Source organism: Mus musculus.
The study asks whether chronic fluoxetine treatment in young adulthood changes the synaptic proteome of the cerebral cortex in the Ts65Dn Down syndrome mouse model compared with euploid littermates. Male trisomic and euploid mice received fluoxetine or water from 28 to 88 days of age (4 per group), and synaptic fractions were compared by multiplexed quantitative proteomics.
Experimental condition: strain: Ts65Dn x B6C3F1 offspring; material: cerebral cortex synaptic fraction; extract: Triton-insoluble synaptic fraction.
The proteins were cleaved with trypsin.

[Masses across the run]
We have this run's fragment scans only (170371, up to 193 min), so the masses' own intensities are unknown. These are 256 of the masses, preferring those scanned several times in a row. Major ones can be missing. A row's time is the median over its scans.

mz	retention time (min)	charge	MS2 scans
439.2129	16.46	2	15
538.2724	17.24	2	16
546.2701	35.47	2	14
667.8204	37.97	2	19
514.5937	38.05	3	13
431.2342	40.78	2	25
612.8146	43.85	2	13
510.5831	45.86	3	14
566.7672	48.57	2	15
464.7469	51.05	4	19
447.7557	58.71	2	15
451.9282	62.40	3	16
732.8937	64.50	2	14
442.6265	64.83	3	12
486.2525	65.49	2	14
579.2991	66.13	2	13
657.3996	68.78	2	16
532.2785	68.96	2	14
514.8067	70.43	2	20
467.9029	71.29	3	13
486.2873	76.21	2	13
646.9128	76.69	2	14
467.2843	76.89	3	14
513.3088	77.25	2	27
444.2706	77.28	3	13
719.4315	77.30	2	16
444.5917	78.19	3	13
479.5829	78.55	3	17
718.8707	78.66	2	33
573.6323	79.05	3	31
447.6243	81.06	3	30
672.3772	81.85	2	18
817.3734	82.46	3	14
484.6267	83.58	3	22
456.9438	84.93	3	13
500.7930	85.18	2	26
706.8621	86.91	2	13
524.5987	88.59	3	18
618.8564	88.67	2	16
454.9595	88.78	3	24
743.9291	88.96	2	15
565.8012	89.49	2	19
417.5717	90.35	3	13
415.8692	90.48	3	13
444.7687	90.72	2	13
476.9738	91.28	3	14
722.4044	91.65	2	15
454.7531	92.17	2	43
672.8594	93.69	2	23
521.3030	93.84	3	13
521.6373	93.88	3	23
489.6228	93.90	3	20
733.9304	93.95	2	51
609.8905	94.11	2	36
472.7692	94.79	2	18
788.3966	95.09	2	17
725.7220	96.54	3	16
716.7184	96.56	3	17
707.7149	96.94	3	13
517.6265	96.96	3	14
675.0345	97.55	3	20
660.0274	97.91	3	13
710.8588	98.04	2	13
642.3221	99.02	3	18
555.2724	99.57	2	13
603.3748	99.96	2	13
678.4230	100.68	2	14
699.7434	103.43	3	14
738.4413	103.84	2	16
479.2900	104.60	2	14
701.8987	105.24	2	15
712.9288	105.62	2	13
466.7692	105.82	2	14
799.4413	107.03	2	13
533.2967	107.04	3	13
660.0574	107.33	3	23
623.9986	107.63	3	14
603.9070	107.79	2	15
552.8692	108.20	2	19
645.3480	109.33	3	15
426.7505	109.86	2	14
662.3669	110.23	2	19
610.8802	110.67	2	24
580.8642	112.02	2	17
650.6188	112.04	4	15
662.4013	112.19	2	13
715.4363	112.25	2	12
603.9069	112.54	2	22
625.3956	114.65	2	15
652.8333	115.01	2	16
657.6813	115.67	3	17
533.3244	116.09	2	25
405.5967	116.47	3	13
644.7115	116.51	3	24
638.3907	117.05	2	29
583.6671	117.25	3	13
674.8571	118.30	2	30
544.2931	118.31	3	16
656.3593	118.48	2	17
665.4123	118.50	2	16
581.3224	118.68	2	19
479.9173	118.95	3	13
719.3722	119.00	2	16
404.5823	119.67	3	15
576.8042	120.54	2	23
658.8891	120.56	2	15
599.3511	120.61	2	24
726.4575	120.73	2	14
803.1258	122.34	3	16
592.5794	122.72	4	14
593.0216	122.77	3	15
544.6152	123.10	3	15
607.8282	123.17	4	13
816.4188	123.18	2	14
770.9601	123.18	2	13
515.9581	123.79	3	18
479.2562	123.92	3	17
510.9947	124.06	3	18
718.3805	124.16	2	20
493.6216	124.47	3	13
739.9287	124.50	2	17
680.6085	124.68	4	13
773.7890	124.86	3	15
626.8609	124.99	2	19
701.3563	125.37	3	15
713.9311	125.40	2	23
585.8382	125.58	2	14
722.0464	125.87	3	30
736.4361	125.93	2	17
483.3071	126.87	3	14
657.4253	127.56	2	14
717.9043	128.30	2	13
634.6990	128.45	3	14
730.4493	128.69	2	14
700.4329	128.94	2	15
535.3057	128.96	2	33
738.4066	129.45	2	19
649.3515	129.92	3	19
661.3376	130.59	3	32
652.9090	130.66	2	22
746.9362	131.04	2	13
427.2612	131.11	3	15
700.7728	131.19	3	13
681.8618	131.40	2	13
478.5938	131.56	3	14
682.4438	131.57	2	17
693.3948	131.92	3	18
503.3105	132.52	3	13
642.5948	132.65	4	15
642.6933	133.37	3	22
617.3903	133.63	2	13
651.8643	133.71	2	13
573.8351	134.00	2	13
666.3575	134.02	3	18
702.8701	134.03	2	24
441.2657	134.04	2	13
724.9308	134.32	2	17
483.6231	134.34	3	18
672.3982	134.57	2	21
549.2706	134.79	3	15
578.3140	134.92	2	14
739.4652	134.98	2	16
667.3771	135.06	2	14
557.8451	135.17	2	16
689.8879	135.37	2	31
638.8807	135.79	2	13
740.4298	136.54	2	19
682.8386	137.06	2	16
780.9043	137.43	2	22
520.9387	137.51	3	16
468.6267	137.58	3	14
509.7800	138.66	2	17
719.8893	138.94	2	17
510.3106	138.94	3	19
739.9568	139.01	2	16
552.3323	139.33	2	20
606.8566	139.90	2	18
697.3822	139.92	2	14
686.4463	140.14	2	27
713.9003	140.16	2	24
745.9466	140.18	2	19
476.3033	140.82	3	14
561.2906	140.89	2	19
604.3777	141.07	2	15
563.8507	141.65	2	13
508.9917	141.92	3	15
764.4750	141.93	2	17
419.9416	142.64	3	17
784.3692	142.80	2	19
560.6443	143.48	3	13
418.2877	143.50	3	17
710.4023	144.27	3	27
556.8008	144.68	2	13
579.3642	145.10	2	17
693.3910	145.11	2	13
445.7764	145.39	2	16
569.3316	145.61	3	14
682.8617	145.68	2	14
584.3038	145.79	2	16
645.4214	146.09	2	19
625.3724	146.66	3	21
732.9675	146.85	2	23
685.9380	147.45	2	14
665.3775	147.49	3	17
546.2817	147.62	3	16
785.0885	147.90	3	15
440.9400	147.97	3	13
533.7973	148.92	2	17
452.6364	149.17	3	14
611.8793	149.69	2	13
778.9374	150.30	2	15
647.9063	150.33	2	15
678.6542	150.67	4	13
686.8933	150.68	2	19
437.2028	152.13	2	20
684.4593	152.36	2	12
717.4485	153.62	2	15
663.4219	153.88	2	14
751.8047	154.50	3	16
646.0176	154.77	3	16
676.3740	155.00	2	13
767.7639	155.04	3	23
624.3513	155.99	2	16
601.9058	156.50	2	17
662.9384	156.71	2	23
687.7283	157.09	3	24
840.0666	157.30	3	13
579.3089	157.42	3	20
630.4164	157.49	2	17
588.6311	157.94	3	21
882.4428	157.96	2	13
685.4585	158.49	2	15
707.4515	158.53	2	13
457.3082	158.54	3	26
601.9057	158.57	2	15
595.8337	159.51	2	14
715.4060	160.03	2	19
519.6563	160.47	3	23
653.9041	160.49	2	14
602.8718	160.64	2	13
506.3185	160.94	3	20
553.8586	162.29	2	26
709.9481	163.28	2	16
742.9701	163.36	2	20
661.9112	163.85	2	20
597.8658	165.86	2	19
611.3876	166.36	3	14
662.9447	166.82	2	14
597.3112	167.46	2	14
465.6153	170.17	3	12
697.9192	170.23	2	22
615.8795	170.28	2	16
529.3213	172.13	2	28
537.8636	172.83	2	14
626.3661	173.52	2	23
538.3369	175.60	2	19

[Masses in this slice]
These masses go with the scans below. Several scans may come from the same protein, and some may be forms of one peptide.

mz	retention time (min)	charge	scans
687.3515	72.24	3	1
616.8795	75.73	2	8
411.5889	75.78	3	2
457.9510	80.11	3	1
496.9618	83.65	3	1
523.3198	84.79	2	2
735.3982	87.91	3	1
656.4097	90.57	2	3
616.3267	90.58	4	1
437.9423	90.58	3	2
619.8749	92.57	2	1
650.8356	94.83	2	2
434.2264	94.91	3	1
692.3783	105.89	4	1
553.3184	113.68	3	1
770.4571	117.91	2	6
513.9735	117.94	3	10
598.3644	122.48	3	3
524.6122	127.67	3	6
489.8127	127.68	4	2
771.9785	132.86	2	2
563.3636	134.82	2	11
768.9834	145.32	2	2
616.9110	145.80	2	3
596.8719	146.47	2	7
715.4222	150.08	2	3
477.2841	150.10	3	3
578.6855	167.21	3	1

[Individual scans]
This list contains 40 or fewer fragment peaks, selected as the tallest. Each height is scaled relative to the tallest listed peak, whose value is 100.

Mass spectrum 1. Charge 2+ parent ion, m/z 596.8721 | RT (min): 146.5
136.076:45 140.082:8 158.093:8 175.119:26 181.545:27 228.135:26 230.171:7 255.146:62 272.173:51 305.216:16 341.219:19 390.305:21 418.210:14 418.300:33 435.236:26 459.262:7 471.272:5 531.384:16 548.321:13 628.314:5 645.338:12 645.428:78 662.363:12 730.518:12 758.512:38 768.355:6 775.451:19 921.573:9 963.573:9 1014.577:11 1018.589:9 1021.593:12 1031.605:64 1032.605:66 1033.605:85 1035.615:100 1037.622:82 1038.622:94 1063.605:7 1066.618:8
Assignments: 175.119 y1 +R | 272.173 y2 +P | 435.236 y3 +Y | 548.321 y4 +L | 662.363 y5 +N | 775.451 y6 +L | 418.300 b1 +[TMTpro]-I | 531.384 b2 +L | 645.428 b3 +N | 758.512 b4 +L | 921.573 b5 +Y | 158.093 y1-NH3 | 255.146 y2-NH3 | 418.210 y3-NH3 | 645.338 y5-NH3 | 390.305 a1 | 730.518 a4 | 228.135 int(LN) | 341.219 int(LNL) | 136.076 Imm-Y | 305.216 intact tag
Sequence: [TMTpro]-ILNLYPR, probability 99%
From: Dihydropyrimidinase-related protein 5 (Dpysl5, Q9EQF6)

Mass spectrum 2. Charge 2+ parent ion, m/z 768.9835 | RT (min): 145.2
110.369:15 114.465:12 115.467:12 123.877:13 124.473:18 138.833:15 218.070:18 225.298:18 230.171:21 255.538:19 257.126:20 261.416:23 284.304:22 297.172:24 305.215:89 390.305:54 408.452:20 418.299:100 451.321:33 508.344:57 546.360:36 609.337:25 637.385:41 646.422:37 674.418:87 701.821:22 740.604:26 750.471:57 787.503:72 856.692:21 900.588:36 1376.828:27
Assignments: 451.321 y1 +K[TMTpro] | 508.344 y2 +G | 637.385 y3 +E | 750.471 y4 +I | 418.299 b1 +[TMTpro]-I | 546.360 b2 +Q | 674.418 b3 +Q | 787.503 b4 +I | 900.588 b5 +I | 390.305 a1 | 646.422 a3 | 257.126 int(QQ) | 305.215 intact tag
Sequence: [TMTpro]-IQQIIEGK[TMTpro], probability 99%
From: Dynamin-like GTPase OPA1, mitochondrial (Opa1, P58281)

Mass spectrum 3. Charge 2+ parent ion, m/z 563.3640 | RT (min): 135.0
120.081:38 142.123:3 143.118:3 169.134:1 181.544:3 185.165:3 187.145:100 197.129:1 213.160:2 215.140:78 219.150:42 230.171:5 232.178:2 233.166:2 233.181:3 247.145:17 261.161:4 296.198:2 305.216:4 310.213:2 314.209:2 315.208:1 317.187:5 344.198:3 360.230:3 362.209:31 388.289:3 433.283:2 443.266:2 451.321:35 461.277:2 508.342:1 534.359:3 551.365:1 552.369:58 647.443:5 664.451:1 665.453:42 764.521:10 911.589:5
Assignments: 451.321 y1 +K[TMTpro] | 552.369 y2 +T | 665.453 y3 +L | 764.521 y4 +V | 911.589 y5 +F | 215.140 b2 +TI | 362.209 b3 +F | 461.277 b4 +V | 534.359 y2-H2O | 647.443 y3-H2O | 197.129 b2-H2O | 344.198 b3-H2O | 443.266 b4-H2O | 187.145 a2 | 433.283 a4 | 185.165 int(VL-CO) | 213.160 int(VL) | 219.150 int(FV-CO) | 233.166 int(IF-CO) | 247.145 int(FV) | 261.161 int(IF) | 296.198 int(VLT-H2O) | 314.209 int(VLT) | 360.230 int(IFV) | 120.081 Imm-F | 305.216 intact tag
Sequence: TIFVLTK[TMTpro], probability 99%
From: Dynamin-like GTPase OPA1, mitochondrial (Opa1, P58281) (or a close relative)

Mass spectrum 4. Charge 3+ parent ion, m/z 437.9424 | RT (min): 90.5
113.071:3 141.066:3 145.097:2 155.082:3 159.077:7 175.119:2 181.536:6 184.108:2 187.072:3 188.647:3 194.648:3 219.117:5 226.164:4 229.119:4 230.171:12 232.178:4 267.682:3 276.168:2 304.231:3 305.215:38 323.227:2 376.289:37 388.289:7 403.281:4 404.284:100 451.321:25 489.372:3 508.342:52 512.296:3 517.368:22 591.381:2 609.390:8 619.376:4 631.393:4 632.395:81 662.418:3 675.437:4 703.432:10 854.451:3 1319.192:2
Assignments: 451.321 y1 +K[TMTpro] | 226.164 y1^2+ | 508.342 y2 +G | 609.390 y3 +T | 404.284 b1 +[TMTpro]-V | 517.368 b2 +I | 632.395 b3 +D | 703.432 b4 +A | 591.381 y3-H2O | 662.418 y4-H2O | 376.289 a1 | 489.372 a2 | 675.437 a4 | 141.066 int(TG-H2O) | 159.077 int(TG) | 187.072 int(DA) | 229.119 int(ID) | 305.215 intact tag
Sequence: [TMTpro]-VIDATGK[TMTpro], probability 95%
From: Dihydropyrimidinase-related protein 5 (Dpysl5, Q9EQF6)

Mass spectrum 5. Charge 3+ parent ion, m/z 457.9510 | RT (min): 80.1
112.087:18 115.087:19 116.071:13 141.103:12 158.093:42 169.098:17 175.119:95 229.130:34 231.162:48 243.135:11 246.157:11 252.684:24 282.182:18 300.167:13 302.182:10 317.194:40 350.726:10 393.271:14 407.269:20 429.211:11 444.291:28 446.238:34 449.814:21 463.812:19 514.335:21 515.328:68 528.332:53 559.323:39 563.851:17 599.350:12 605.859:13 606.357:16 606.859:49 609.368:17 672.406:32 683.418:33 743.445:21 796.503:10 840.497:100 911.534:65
Assignments: 175.119 y1 +R | 246.157 y2 +A | 317.194 y3 +A | 446.238 y4 +E | 559.323 y5 +L | 672.406 y6 +L | 743.445 y7 +A | 840.497 y8 +P | 911.534 y9 +A | 231.162 b1^2+ +[TMTpro]-R | 350.726 b4^2+ +APA | 407.269 b5^2+ +L | 463.812 b6^2+ +L | 528.332 b7^2+ +E | 563.851 b8^2+ +A | 158.093 y1-NH3 | 229.130 y2-NH3 | 300.167 y3-NH3 | 429.211 y4-NH3 | 515.328 b2-NH3 | 683.418 b4-NH3 | 796.503 b5-NH3 | 141.103 int(AP-CO) | 169.098 int(AP) | 243.135 int(LE) | 282.182 int(PAL) | 112.087 Imm-R-NH3
Sequence: [TMTpro]-RAPALLEAAR, probability 99%
From: PiggyBac transposable element-derived protein 5 (Pgbd5, D3YZI9)

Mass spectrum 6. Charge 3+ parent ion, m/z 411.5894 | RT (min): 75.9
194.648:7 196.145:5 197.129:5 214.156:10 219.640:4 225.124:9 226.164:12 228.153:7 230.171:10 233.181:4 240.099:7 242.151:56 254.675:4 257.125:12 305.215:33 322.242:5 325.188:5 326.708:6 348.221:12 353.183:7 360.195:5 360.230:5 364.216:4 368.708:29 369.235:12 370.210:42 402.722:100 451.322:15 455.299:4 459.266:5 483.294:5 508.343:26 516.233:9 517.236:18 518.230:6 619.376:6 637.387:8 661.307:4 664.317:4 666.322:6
Relative to scan 2, the neutral mass is about 304.21 Da lighter. Shared peaks include scan 2's y1, y2 and y3. Shifted by that mass: that scan's b2 to 242.151, b3 to 370.210, b4 to 483.294.
Assignments: 451.322 y1 +K[TMTpro] | 226.164 y1^2+ | 508.343 y2 +G | 254.675 y2^2+ | 637.387 y3 +E | 242.151 b2 +IQ | 370.210 b3 +Q | 483.294 b4 +I | 619.376 y3-H2O | 225.124 b2-NH3 | 353.183 b3-NH3 | 214.156 a2 | 455.299 a4 | 305.215 intact tag
Sequence: IQQIIEGK[TMTpro], probability 99%
From: Dynamin-like GTPase OPA1, mitochondrial (Opa1, P58281)

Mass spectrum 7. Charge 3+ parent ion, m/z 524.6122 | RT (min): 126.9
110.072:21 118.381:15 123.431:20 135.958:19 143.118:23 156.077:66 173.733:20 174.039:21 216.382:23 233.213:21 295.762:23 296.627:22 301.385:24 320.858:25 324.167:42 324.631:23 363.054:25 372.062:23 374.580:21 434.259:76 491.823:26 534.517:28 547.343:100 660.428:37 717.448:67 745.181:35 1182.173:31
Assignments: 156.077 y1 +H | 324.167 y3 +PA | 434.259 b1 +[TMTpro]-E | 547.343 b2 +L | 660.428 b3 +L | 717.448 b4 +G | 110.072 Imm-H
Sequence: [TMTpro]-ELLGLEDSSPAH, probability 99%
From: PiggyBac transposable element-derived protein 5 (Pgbd5, D3YZI9)

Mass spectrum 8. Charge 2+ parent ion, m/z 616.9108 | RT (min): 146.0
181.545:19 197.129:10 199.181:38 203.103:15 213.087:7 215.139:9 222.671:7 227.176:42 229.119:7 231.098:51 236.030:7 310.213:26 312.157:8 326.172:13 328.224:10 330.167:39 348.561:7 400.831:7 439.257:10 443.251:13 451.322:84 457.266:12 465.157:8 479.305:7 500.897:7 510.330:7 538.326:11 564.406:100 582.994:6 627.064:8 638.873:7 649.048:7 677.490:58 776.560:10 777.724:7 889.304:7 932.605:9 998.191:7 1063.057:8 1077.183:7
Assignments: 451.322 y1 +K[TMTpro] | 564.406 y2 +L | 677.490 y3 +I | 776.560 y4 +V | 227.176 b2 +LL | 328.224 b3 +T | 457.266 b4 +E | 310.213 b3-H2O | 439.257 b4-H2O | 538.326 b5-H2O | 199.181 a2 | 197.129 int(LT-H2O) | 203.103 int(TE-CO) | 213.087 int(TE-H2O) | 215.139 int(LT) | 229.119 int(EV) | 231.098 int(TE) | 312.157 int(TEV-H2O) | 330.167 int(TEV) | 443.251 int(LTEV)
Sequence: LLTEVILK[TMTpro], probability 99%
From: Phenylalanine--tRNA ligase alpha subunit (Farsa, Q8C0C7)

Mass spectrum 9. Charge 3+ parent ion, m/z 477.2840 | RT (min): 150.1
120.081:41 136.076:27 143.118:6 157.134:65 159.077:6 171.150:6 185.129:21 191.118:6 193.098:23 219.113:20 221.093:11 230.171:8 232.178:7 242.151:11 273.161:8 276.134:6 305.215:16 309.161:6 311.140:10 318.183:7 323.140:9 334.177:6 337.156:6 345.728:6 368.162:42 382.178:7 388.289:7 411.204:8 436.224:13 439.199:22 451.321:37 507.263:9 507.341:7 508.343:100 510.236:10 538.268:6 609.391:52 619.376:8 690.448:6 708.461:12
Assignments: 451.321 y1 +K[TMTpro] | 508.343 y2 +G | 609.391 y3 +T | 708.461 y4 +V | 185.129 b2 +AL | 242.151 b3 +G | 690.448 y4-H2O | 345.728 y4-H2O^2+ | 157.134 a2 | 159.077 int(TG) | 191.118 int(FA-CO) | 193.098 int(GY-CO) | 219.113 int(FA) | 221.093 int(GY) | 311.140 int(YF) | 318.183 int(FAV) | 334.177 int(LGY) | 368.162 int(GYF) | 382.178 int(YFA) | 439.199 int(GYFA) | 120.081 Imm-F | 136.076 Imm-Y | 305.215 intact tag
Sequence: ALGYFAVVTGK[TMTpro], probability 99%
From: Dynamin-like GTPase OPA1, mitochondrial (Opa1, P58281)

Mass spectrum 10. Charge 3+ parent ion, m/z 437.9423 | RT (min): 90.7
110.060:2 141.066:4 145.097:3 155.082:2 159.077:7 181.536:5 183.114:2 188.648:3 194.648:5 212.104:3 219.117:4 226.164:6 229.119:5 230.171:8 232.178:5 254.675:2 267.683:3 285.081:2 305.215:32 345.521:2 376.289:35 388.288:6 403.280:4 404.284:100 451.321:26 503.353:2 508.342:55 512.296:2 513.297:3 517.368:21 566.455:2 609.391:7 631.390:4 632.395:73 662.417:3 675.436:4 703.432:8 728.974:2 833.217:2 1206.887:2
The same precursor as scan 4 and at about the same time. The peaks in common include scan 4's b1, b2, b3, b4, y1, y1^2+, y2 and y3.
Assignments: 451.321 y1 +K[TMTpro] | 226.164 y1^2+ | 508.342 y2 +G | 254.675 y2^2+ | 609.391 y3 +T | 404.284 b1 +[TMTpro]-V | 517.368 b2 +I | 632.395 b3 +D | 703.432 b4 +A | 662.417 y4-H2O | 376.289 a1 | 675.436 a4 | 141.066 int(TG-H2O) | 159.077 int(TG) | 229.119 int(ID) | 305.215 intact tag
Sequence: [TMTpro]-VIDATGK[TMTpro], probability 95%
From: Dihydropyrimidinase-related protein 5 (Dpysl5, Q9EQF6)

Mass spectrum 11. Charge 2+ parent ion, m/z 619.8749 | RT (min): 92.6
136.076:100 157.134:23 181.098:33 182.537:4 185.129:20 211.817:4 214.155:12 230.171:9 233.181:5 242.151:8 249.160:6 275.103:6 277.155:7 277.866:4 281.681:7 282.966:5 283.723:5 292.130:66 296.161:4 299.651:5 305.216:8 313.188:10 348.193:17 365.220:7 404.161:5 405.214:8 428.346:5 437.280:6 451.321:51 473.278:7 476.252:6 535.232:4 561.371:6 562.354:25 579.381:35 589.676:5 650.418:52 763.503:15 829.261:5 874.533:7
Assignments: 451.321 y1 +K[TMTpro] | 579.381 y2 +Q | 650.418 y3 +A | 763.503 y4 +L | 185.129 b2 +AL | 348.193 b3 +Y | 476.252 b4 +Q | 561.371 y2-H2O | 562.354 y2-NH3 | 874.533 y5-NH3 | 157.134 a2 | 214.155 int(QL-CO) | 242.151 int(QL) | 249.160 int(LY-CO) | 277.155 int(LY) | 292.130 int(YQ) | 313.188 int(QLA) | 405.214 int(LYQ) | 136.076 Imm-Y | 305.216 intact tag
Sequence: ALYQLAQK[TMTpro], probability 99%
From: Phenylalanine--tRNA ligase alpha subunit (Farsa, Q8C0C7)

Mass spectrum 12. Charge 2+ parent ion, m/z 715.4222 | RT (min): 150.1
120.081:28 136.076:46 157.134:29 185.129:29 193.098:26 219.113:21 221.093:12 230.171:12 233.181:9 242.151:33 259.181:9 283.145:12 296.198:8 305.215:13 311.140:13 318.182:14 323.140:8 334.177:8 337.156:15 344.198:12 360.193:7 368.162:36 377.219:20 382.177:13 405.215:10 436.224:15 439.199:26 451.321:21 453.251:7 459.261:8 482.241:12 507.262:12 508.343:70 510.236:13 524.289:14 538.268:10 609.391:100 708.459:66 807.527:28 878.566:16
Same neutral mass as scan 9, at another charge and at about the same time. Recurring here: scan 9's b2, b3, y1, y2, y3 and y4.
Assignments: 451.321 y1 +K[TMTpro] | 508.343 y2 +G | 609.391 y3 +T | 708.459 y4 +V | 807.527 y5 +V | 878.566 y6 +A | 185.129 b2 +AL | 242.151 b3 +G | 405.215 b4 +Y | 157.134 a2 | 377.219 a4 | 193.098 int(GY-CO) | 219.113 int(FA) | 221.093 int(GY) | 283.145 int(YF-CO) | 311.140 int(YF) | 318.182 int(FAV) | 334.177 int(LGY) | 368.162 int(GYF) | 382.177 int(YFA) | 439.199 int(GYFA) | 120.081 Imm-F | 136.076 Imm-Y | 305.215 intact tag
Sequence: ALGYFAVVTGK[TMTpro], probability 99%
From: Dynamin-like GTPase OPA1, mitochondrial (Opa1, P58281)

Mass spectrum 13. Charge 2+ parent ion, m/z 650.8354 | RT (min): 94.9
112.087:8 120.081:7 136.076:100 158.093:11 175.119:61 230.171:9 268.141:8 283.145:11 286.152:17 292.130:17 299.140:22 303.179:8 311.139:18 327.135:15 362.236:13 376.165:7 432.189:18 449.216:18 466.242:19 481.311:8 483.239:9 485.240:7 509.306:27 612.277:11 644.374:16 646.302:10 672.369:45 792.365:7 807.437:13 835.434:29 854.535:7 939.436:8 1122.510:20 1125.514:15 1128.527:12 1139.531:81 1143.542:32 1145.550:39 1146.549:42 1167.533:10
Assignments: 175.119 y1 +R | 303.179 y2 +Q | 466.242 y3 +Y | 792.365 y5 +YY | 939.436 y6 +F | 362.236 b1 +[TMTpro]-G | 509.306 b2 +F | 672.369 b3 +Y | 835.434 b4 +Y | 158.093 y1-NH3 | 286.152 y2-NH3 | 449.216 y3-NH3 | 612.277 y4-NH3 | 481.311 a2 | 644.374 a3 | 807.437 a4 | 283.145 int(FY-CO) | 292.130 int(YQ) | 299.140 int(YY-CO) | 311.139 int(FY) | 327.135 int(YY) | 112.087 Imm-R-NH3 | 120.081 Imm-F | 136.076 Imm-Y
Sequence: [TMTpro]-GFYYYQR, probability 99%
From: Dynamin-like GTPase OPA1, mitochondrial (Opa1, P58281)

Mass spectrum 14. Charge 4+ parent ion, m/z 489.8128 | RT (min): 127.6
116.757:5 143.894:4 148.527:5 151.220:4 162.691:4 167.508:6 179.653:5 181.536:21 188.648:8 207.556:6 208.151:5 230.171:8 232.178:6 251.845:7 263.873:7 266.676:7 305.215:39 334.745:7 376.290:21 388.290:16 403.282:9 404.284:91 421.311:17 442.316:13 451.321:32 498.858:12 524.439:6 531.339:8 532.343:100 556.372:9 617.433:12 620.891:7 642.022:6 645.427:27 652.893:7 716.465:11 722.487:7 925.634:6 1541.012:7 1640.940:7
Assignments: 451.321 y1 +K[TMTpro] | 442.316 y2^2+ +K[TMTpro] | 498.858 y3^2+ +L | 556.372 y4^2+ +D | 620.891 y5^2+ +E | 404.284 b1 +[TMTpro]-V | 532.343 b2 +Q | 645.427 b3 +L | 716.465 b4 +A | 376.290 a1 | 617.433 a3 | 305.215 intact tag
Sequence: [TMTpro]-VQLAEDLK[TMTpro]K[TMTpro], probability 99%
From: Dynamin-like GTPase OPA1, mitochondrial (Opa1, P58281)

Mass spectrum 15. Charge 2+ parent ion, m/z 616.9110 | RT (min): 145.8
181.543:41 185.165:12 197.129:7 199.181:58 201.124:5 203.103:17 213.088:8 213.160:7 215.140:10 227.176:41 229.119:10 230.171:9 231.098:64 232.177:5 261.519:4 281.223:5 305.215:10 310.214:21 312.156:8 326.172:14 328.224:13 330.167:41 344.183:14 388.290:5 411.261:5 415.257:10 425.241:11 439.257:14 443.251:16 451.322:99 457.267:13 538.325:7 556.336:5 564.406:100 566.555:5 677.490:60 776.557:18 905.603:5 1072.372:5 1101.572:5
The same precursor as scan 8 and at about the same time. Recurring here: that scan's b2, b3, b4, y1, y2, y3 and y4.
Assignments: 451.322 y1 +K[TMTpro] | 564.406 y2 +L | 677.490 y3 +I | 776.557 y4 +V | 905.603 y5 +E | 227.176 b2 +LL | 328.224 b3 +T | 457.267 b4 +E | 556.336 b5 +V | 310.214 b3-H2O | 439.257 b4-H2O | 538.325 b5-H2O | 199.181 a2 | 185.165 int(VI-CO) | 197.129 int(LT-H2O) | 201.124 int(EV-CO) | 203.103 int(TE-CO) | 213.088 int(TE-H2O) | 213.160 int(VI) | 215.140 int(LT) | 229.119 int(EV) | 231.098 int(TE) | 312.156 int(TEV-H2O) | 326.172 int(LTE-H2O) | 330.167 int(TEV) | 344.183 int(LTE) | 443.251 int(LTEV) | 305.215 intact tag
Sequence: LLTEVILK[TMTpro], probability 99%
From: Phenylalanine--tRNA ligase alpha subunit (Farsa, Q8C0C7)

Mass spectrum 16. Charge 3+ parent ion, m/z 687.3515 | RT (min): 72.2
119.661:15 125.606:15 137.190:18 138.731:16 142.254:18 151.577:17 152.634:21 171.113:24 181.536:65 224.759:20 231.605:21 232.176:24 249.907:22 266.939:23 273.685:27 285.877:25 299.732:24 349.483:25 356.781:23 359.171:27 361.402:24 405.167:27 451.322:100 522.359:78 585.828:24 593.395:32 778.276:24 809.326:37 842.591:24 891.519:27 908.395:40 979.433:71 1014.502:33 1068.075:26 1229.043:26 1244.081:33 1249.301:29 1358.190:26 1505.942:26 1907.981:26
Assignments: 451.322 y1 +K[TMTpro] | 522.359 y2 +A | 593.395 y3 +A | 809.326 b6 | 405.167 b6^2+ | 908.395 b7 +V | 979.433 b8 +A | 1014.502 b9-CH4SO
Sequence: M[Oxidation]DENRFVAVTSSNAAK[TMTpro], probability 90%
From: Dihydropyrimidinase-related protein 5 (Dpysl5, Q9EQF6)

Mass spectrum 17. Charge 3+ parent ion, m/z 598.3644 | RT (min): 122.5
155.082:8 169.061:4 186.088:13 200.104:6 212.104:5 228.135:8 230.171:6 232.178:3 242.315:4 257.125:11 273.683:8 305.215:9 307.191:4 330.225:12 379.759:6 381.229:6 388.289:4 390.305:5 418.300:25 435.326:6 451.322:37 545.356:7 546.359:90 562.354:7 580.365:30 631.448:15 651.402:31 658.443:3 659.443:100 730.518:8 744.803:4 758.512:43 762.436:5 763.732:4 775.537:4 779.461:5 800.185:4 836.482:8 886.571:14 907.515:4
Assignments: 451.322 y1 +K[TMTpro] | 580.365 y2 +E | 651.402 y3 +A | 779.461 y4 +Q | 836.482 y5 +G | 907.515 y6 +A | 418.300 b1 +[TMTpro]-L | 546.359 b2 +Q | 659.443 b3 +L | 758.512 b4 +V | 886.571 b5 +Q | 562.354 y2-H2O | 762.436 y4-NH3 | 381.229 y4-H2O^2+ | 390.305 a1 | 631.448 a3 | 730.518 a4 | 186.088 int(GQ) | 200.104 int(QA) | 228.135 int(VQ) | 257.125 int(QAG) | 305.215 intact tag
Sequence: [TMTpro]-LQLVQAGQAEK[TMTpro], probability 99%
From: Phenylalanine--tRNA ligase alpha subunit (Farsa, Q8C0C7)

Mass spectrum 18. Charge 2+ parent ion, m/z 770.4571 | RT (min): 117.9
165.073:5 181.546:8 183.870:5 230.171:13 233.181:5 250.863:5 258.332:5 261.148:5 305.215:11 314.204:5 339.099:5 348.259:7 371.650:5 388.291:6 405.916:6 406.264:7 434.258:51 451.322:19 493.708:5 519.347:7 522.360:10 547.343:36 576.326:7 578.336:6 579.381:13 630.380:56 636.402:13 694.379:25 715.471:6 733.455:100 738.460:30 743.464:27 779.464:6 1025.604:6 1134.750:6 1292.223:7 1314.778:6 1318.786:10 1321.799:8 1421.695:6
Assignments: 451.322 y1 +K[TMTpro] | 522.360 y2 +A | 579.381 y3 +G | 636.402 y4 +G | 733.455 y5 +P | 434.258 b1 +[TMTpro]-E | 547.343 b2 +L | 694.379 b3 +M[Oxidation] | 630.380 b3-CH4SO | 743.464 b4-CH4SO | 1025.604 b8-CH4SO | 406.264 a1 | 519.347 a2 | 738.460 precursor-CH4SO^2+ | 305.215 intact tag
Sequence: [TMTpro]-ELM[Oxidation]IPGGAK[TMTpro], probability 99%
From: Dihydropyrimidinase-related protein 5 (Dpysl5, Q9EQF6)

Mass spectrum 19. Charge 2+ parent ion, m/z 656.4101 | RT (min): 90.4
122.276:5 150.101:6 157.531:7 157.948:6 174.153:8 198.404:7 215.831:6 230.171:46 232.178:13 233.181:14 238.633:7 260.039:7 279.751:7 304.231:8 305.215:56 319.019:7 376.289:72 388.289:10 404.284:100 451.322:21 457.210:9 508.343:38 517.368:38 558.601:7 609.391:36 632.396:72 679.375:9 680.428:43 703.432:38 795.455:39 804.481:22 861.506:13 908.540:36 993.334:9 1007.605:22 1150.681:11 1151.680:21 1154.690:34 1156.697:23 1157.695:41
The same neutral mass as scan 4, at another charge and at about the same time. Recurring here: that scan's b1, b2, b3, b4, y1, y2 and y3.
Assignments: 451.322 y1 +K[TMTpro] | 508.343 y2 +G | 609.391 y3 +T | 680.428 y4 +A | 795.455 y5 +D | 908.540 y6 +I | 404.284 b1 +[TMTpro]-V | 517.368 b2 +I | 632.396 b3 +D | 703.432 b4 +A | 804.481 b5 +T | 861.506 b6 +G | 376.289 a1 | 305.215 intact tag
Sequence: [TMTpro]-VIDATGK[TMTpro], probability 99%
From: Dihydropyrimidinase-related protein 5 (Dpysl5, Q9EQF6)

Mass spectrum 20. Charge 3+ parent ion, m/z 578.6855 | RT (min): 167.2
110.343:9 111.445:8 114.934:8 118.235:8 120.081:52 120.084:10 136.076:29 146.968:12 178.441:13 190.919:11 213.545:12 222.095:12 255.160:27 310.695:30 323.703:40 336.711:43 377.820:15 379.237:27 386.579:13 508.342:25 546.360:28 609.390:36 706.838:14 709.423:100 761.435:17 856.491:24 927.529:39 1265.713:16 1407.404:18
Relative to scan 9, this peptide measures about 304.20 Da heavier. The peaks in common include scan 9's y2 and y3. Shifted by that mass: that scan's b3 to 546.360.
Assignments: 508.342 y2 +GK[TMTpro] | 609.390 y3 +T | 546.360 b3 +[TMTpro]-ALG | 709.423 b4 +Y | 856.491 b5 +F | 927.529 b6 +A | 120.081 Imm-F | 136.076 Imm-Y
Sequence: [TMTpro]-ALGYFAVVTGK[TMTpro], probability 99%
From: Dynamin-like GTPase OPA1, mitochondrial (Opa1, P58281)

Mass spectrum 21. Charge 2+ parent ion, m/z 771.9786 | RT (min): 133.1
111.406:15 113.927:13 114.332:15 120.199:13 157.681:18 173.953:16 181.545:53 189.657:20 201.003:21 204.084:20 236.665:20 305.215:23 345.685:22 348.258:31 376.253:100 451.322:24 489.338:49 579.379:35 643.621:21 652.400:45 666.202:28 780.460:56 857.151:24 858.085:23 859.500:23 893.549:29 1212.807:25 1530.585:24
Relative to scan 11, the neutral mass is about 304.21 Da heavier. Shared peaks include that scan's y1 and y2. Moved by the same mass: scan 11's b2 to 489.338, b3 to 652.400, b4 to 780.460.
Assignments: 451.322 y1 +K[TMTpro] | 579.379 y2 +Q | 376.253 b1 +[TMTpro]-A | 489.338 b2 +L | 652.400 b3 +Y | 780.460 b4 +Q | 893.549 b5 +L | 348.258 a1 | 305.215 intact tag
Sequence: [TMTpro]-ALYQLAQK[TMTpro], probability 99%
From: Phenylalanine--tRNA ligase alpha subunit (Farsa, Q8C0C7)

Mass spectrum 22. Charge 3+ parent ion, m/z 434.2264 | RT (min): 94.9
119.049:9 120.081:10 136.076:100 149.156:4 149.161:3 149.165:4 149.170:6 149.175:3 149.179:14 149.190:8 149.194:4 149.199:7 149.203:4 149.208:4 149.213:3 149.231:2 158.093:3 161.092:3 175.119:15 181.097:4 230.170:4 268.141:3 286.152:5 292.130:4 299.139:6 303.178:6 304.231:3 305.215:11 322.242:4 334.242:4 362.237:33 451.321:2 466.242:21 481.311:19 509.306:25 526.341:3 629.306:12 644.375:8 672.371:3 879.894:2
The same neutral mass as scan 13, in a different charge state and at about the same time. Recurring here: scan 13's b1, b2, b3, y1, y2 and y3.
Assignments: 175.119 y1 +R | 303.178 y2 +Q | 466.242 y3 +Y | 629.306 y4 +Y | 362.237 b1 +[TMTpro]-G | 509.306 b2 +F | 672.371 b3 +Y | 158.093 y1-NH3 | 286.152 y2-NH3 | 334.242 a1 | 481.311 a2 | 644.375 a3 | 292.130 int(YQ) | 120.081 Imm-F | 136.076 Imm-Y | 305.215 intact tag
Sequence: [TMTpro]-GFYYYQR, probability 99%
From: Dynamin-like GTPase OPA1, mitochondrial (Opa1, P58281)

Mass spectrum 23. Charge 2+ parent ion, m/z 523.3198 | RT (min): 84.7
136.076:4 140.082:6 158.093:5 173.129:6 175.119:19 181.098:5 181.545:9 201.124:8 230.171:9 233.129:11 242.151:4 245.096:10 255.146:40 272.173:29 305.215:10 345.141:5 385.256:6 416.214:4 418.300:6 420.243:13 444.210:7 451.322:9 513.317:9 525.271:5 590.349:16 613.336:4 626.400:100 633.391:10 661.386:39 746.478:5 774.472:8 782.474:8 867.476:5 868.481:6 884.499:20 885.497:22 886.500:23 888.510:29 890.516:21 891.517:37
Assignments: 175.119 y1 +R | 272.173 y2 +P | 385.256 y3 +I | 513.317 y5 +GA | 626.400 y6 +I | 420.243 b1 +[TMTpro]-D | 590.349 b3 +IG | 661.386 b4 +A | 774.472 b5 +I | 158.093 y1-NH3 | 255.146 y2-NH3 | 633.391 a4 | 746.478 a5 | 242.151 int(IGA) | 305.215 intact tag
Sequence: [TMTpro]-DIGAIPR, probability 99%
From: Dihydropyrimidinase-related protein 5 (Dpysl5, Q9EQF6)

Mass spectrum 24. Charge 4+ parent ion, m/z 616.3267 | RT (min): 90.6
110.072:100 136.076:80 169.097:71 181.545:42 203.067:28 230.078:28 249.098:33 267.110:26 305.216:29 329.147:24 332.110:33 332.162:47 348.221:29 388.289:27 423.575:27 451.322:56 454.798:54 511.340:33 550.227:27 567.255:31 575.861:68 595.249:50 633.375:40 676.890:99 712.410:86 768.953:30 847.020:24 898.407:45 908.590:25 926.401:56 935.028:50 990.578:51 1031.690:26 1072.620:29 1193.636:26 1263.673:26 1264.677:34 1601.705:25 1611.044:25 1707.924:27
Assignments: 451.322 y1 +K[TMTpro] | 908.590 y5 | 454.798 y5^2+ | 511.340 y6^2+ +I | 575.861 y7^2+ +E | 633.375 y8^2+ +D | 676.890 y9^2+ +S | 712.410 y10^2+ +A | 768.953 y11^2+ +L | 329.147 b3 +VND | 595.249 b5 +EH | 926.401 b8 +PAY | 567.255 a5 | 898.407 a8 | 169.097 int(PA) | 203.067 int(SD) | 230.078 int(ND) | 249.098 int(EH-H2O) | 267.110 int(EH) | 332.110 int(SDE) | 332.162 int(PAY) | 110.072 Imm-H | 136.076 Imm-Y | 305.216 intact tag
Sequence: VNDEHPAYLASDEITTVRK[TMTpro], probability 99%
From: Dynamin-like GTPase OPA1, mitochondrial (Opa1, P58281)

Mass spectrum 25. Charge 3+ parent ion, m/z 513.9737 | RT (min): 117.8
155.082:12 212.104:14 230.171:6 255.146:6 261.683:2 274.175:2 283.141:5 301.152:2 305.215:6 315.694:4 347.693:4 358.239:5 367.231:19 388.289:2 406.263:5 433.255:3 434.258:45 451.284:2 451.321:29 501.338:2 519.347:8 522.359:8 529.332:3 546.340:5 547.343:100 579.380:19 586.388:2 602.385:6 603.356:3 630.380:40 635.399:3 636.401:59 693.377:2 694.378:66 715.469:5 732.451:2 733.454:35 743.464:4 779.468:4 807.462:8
Same neutral mass as scan 18, in a different charge state and at about the same time. Recurring here: scan 18's b1, b2, b3, y1, y2, y3, y4 and y5.
Assignments: 451.321 y1 +K[TMTpro] | 522.359 y2 +A | 261.683 y2^2+ | 579.380 y3 +G | 636.401 y4 +G | 733.454 y5 +P | 367.231 y5^2+ | 434.258 b1 +[TMTpro]-E | 547.343 b2 +L | 694.378 b3 +M[Oxidation] | 807.462 b4 +I | 529.332 b2-H2O | 630.380 b3-CH4SO | 743.464 b4-CH4SO | 406.263 a1 | 519.347 a2 | 779.468 a4 | 155.082 int(PG) | 212.104 int(PGG) | 283.141 int(PGGA) | 305.215 intact tag
Sequence: [TMTpro]-ELM[Oxidation]IPGGAK[TMTpro], probability 99%
From: Dihydropyrimidinase-related protein 5 (Dpysl5, Q9EQF6)

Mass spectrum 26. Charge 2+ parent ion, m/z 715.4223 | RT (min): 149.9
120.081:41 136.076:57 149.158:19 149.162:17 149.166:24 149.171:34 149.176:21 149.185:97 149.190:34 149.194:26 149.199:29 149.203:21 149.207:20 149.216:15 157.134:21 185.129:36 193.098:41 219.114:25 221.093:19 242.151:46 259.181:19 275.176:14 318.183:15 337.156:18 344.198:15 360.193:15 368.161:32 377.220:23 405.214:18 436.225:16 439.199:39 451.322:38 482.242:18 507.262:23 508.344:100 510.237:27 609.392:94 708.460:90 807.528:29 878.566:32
Same neutral mass as scan 9, in a different charge state and at about the same time. Shared peaks include that scan's b2, b3, y1, y2, y3 and y4.
Assignments: 451.322 y1 +K[TMTpro] | 508.344 y2 +G | 609.392 y3 +T | 708.460 y4 +V | 807.528 y5 +V | 878.566 y6 +A | 185.129 b2 +AL | 242.151 b3 +G | 405.214 b4 +Y | 157.134 a2 | 377.220 a4 | 193.098 int(GY-CO) | 219.114 int(FA) | 221.093 int(GY) | 318.183 int(FAV) | 368.161 int(GYF) | 439.199 int(GYFA) | 120.081 Imm-F | 136.076 Imm-Y
Sequence: ALGYFAVVTGK[TMTpro], probability 99%
From: Dynamin-like GTPase OPA1, mitochondrial (Opa1, P58281)

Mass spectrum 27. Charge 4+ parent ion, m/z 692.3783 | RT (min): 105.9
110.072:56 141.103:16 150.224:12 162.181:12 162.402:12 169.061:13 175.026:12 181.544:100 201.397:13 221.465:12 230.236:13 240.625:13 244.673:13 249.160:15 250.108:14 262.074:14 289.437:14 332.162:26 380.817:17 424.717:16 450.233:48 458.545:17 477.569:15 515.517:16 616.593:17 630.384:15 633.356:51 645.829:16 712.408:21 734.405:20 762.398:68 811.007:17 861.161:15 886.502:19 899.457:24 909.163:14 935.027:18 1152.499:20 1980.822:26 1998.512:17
Relative to scan 24, this peptide measures about 304.21 Da heavier. The peaks in common include scan 24's y10^2+. Moved by the same mass: that scan's b3 to 633.356, b5 to 899.457.
Assignments: 712.408 y10^2+ | 633.356 b3 +[TMTpro]-VND | 762.398 b4 +E | 899.457 b5 +H | 450.233 b5^2+ | 734.405 a4 | 332.162 int(PAY) | 110.072 Imm-H
Sequence: [TMTpro]-VNDEHPAYLASDEITTVRK[TMTpro], probability 60%; else another sequence or form, probability 40%
From: Dynamin-like GTPase OPA1, mitochondrial (Opa1, P58281), if the peptide is right

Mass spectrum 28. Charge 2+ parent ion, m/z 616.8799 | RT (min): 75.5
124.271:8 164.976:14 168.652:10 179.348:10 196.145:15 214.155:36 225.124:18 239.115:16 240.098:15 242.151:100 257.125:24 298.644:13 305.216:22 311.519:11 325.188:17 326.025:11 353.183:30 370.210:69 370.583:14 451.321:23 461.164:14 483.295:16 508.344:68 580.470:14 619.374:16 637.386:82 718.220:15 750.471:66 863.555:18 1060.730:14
Same neutral mass as scan 6, at another charge and at about the same time. Recurring here: scan 6's b2, b3, b4, y1, y2 and y3.
Assignments: 451.321 y1 +K[TMTpro] | 508.344 y2 +G | 637.386 y3 +E | 750.471 y4 +I | 863.555 y5 +I | 242.151 b2 +IQ | 370.210 b3 +Q | 483.295 b4 +I | 619.374 y3-H2O | 225.124 b2-NH3 | 353.183 b3-NH3 | 214.155 a2 | 257.125 int(QQ) | 305.216 intact tag
Sequence: IQQIIEGK[TMTpro], probability 99%
From: Dynamin-like GTPase OPA1, mitochondrial (Opa1, P58281)

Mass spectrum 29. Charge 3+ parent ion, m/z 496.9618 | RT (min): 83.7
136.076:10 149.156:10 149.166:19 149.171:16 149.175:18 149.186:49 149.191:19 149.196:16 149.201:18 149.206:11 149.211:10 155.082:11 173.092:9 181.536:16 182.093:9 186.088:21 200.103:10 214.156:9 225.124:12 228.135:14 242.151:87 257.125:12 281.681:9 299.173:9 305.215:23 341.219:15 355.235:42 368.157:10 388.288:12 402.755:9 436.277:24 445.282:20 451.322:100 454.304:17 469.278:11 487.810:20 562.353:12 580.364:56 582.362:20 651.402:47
Against scan 17, this peptide measures about 304.21 Da lighter. Recurring here: that scan's y1, y2 and y3. Shifted by that mass: that scan's b2 to 242.151, b3 to 355.235, b4 to 454.304, b5 to 582.362.
Assignments: 451.322 y1 +K[TMTpro] | 580.364 y2 +E | 651.402 y3 +A | 242.151 b2 +LQ | 355.235 b3 +L | 454.304 b4 +V | 582.362 b5 +Q | 562.353 y2-H2O | 281.681 y2-H2O^2+ | 225.124 b2-NH3 | 214.156 a2 | 186.088 int(GQ) | 200.103 int(QA) | 228.135 int(VQ) | 257.125 int(QAG) | 299.173 int(VQA) | 341.219 int(QLV) | 469.278 int(QLVQ) | 305.215 intact tag
Sequence: LQLVQAGQAEK[TMTpro], probability 99%
From: Phenylalanine--tRNA ligase alpha subunit (Farsa, Q8C0C7)

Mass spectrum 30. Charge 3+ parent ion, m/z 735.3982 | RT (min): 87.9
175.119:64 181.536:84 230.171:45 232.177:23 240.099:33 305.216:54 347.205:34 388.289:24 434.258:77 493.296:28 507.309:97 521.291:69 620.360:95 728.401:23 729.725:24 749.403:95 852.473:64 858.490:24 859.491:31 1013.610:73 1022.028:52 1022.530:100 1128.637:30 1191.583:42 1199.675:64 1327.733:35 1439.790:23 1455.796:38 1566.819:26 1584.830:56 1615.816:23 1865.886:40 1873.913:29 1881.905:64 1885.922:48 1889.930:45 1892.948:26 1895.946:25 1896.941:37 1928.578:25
Assignments: 175.119 y1 +R | 347.205 y3 +AT | 1013.610 y6 +SFK[TMTpro] | 507.309 y6^2+ | 1128.637 y7 +D | 1199.675 y8 +A | 1327.733 y9 +Q | 1455.796 y10 +Q | 728.401 y10^2+ | 1584.830 y11 +E | 434.258 b1 +[TMTpro]-E | 521.291 b2 +S | 620.360 b3 +V | 749.403 b4 +E | 1191.583 b8 | 1566.819 y11-H2O | 493.296 a2 | 729.725 precursor-NH3^3+ | 305.216 intact tag
Sequence: [TMTpro]-ESVEQQADSFK[TMTpro]ATR, probability 99%
From: Dynamin-like GTPase OPA1, mitochondrial (Opa1, P58281)

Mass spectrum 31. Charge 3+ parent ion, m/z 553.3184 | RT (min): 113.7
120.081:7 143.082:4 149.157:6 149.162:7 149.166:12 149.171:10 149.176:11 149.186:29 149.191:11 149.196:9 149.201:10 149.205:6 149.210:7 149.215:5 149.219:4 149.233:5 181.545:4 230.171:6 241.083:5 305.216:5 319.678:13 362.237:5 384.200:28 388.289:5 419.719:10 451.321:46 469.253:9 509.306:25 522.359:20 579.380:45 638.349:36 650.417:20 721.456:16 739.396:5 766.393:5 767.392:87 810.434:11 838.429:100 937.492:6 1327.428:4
Assignments: 451.321 y1 +K[TMTpro] | 522.359 y2 +A | 579.380 y3 +G | 650.417 y4 +A | 721.456 y5 +A | 362.237 b1 +[TMTpro]-G | 509.306 b2 +F | 638.349 b3 +E | 767.392 b4 +E | 838.429 b5 +A | 937.492 b6 +V | 739.396 a4 | 810.434 a5 | 143.082 int(AA) | 120.081 Imm-F | 305.216 intact tag
Sequence: [TMTpro]-GFEEAVAAGAK[TMTpro], probability 99%
From: Hydroxymethylglutaryl-CoA lyase, mitochondrial (Hmgcl, P38060)

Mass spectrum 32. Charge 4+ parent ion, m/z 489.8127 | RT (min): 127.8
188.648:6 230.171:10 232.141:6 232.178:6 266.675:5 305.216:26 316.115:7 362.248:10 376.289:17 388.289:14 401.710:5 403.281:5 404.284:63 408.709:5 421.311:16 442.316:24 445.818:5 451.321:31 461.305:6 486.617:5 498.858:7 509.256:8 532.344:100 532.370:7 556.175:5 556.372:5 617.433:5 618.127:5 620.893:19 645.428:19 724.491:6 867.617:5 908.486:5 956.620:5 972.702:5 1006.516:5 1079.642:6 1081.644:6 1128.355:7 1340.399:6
Same precursor as scan 14 and at about the same time. Recurring here: that scan's b1, b2, b3, y1, y2^2+, y3^2+, y4^2+ and y5^2+.
Assignments: 451.321 y1 +K[TMTpro] | 442.316 y2^2+ +K[TMTpro] | 498.858 y3^2+ +L | 556.372 y4^2+ +D | 620.893 y5^2+ +E | 404.284 b1 +[TMTpro]-V | 532.344 b2 +Q | 645.428 b3 +L | 376.289 a1 | 617.433 a3 | 316.115 int(AED) | 305.216 intact tag
Sequence: [TMTpro]-VQLAEDLK[TMTpro]K[TMTpro], probability 99%
From: Dynamin-like GTPase OPA1, mitochondrial (Opa1, P58281)

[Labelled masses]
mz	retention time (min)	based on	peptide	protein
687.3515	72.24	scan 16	M[Oxidation]DENRFVAVTSSNAAK[TMTpro]	Dpysl5
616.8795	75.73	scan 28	IQQIIEGK[TMTpro]	Opa1
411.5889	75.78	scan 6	IQQIIEGK[TMTpro]	Opa1
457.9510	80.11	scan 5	[TMTpro]-RAPALLEAAR	Pgbd5
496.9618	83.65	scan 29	LQLVQAGQAEK[TMTpro]	Farsa
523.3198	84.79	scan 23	[TMTpro]-DIGAIPR	Dpysl5
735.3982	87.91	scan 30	[TMTpro]-ESVEQQADSFK[TMTpro]ATR	Opa1
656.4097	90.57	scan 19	[TMTpro]-VIDATGK[TMTpro]	Dpysl5
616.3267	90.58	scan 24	VNDEHPAYLASDEITTVRK[TMTpro]	Opa1
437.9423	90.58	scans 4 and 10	[TMTpro]-VIDATGK[TMTpro]	Dpysl5
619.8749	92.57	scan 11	ALYQLAQK[TMTpro]	Farsa
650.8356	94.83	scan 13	[TMTpro]-GFYYYQR	Opa1
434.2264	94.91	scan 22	[TMTpro]-GFYYYQR	Opa1
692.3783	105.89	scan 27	[TMTpro]-VNDEHPAYLASDEITTVRK[TMTpro] (uncertain)	Opa1, if the peptide is right
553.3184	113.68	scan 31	[TMTpro]-GFEEAVAAGAK[TMTpro]	Hmgcl
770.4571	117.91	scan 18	[TMTpro]-ELM[Oxidation]IPGGAK[TMTpro]	Dpysl5
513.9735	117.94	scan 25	[TMTpro]-ELM[Oxidation]IPGGAK[TMTpro]	Dpysl5
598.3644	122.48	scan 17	[TMTpro]-LQLVQAGQAEK[TMTpro]	Farsa
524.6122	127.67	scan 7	[TMTpro]-ELLGLEDSSPAH	Pgbd5
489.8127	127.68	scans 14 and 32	[TMTpro]-VQLAEDLK[TMTpro]K[TMTpro]	Opa1
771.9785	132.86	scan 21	[TMTpro]-ALYQLAQK[TMTpro]	Farsa
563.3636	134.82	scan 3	TIFVLTK[TMTpro]	Opa1 (or a close relative)
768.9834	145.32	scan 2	[TMTpro]-IQQIIEGK[TMTpro]	Opa1
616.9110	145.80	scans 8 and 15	LLTEVILK[TMTpro]	Farsa
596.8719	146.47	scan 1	[TMTpro]-ILNLYPR	Dpysl5
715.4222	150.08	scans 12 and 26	ALGYFAVVTGK[TMTpro]	Opa1
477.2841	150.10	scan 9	ALGYFAVVTGK[TMTpro]	Opa1
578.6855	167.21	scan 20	[TMTpro]-ALGYFAVVTGK[TMTpro]	Opa1

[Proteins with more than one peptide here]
- Scans 1, 4, 10, 16, 18, 19, 23 and 25: 5 peptides of Dihydropyrimidinase-related protein 5 (Dpysl5, Q9EQF6). These scans cover residues 41-56, 183-189 and 368-390 of its 564 residues.
- Scans 2, 3, 6, 9, 12, 13, 14, 20, 22, 24, 26, 28, 30 and 32: 7 peptides of Dynamin-like GTPase OPA1, mitochondrial (Opa1, P58281). These scans cover residues 462-468, 482-489, 495-505, 558-571, 801-819, 859-865 and 933-941 of its 960 residues. 1 of the peptides could also come from a close relative. Scan 27 may belong here too.
- Scans 5 and 7: 2 peptides of PiggyBac transposable element-derived protein 5 (Pgbd5, D3YZI9). These scans cover residues 11-20 and 512-523 of its 523 residues.
- Scans 8, 11, 15, 17, 21 and 29: 3 peptides of Phenylalanine--tRNA ligase alpha subunit (Farsa, Q8C0C7). These scans cover residues 140-150, 164-171 and 335-342 of its 508 residues.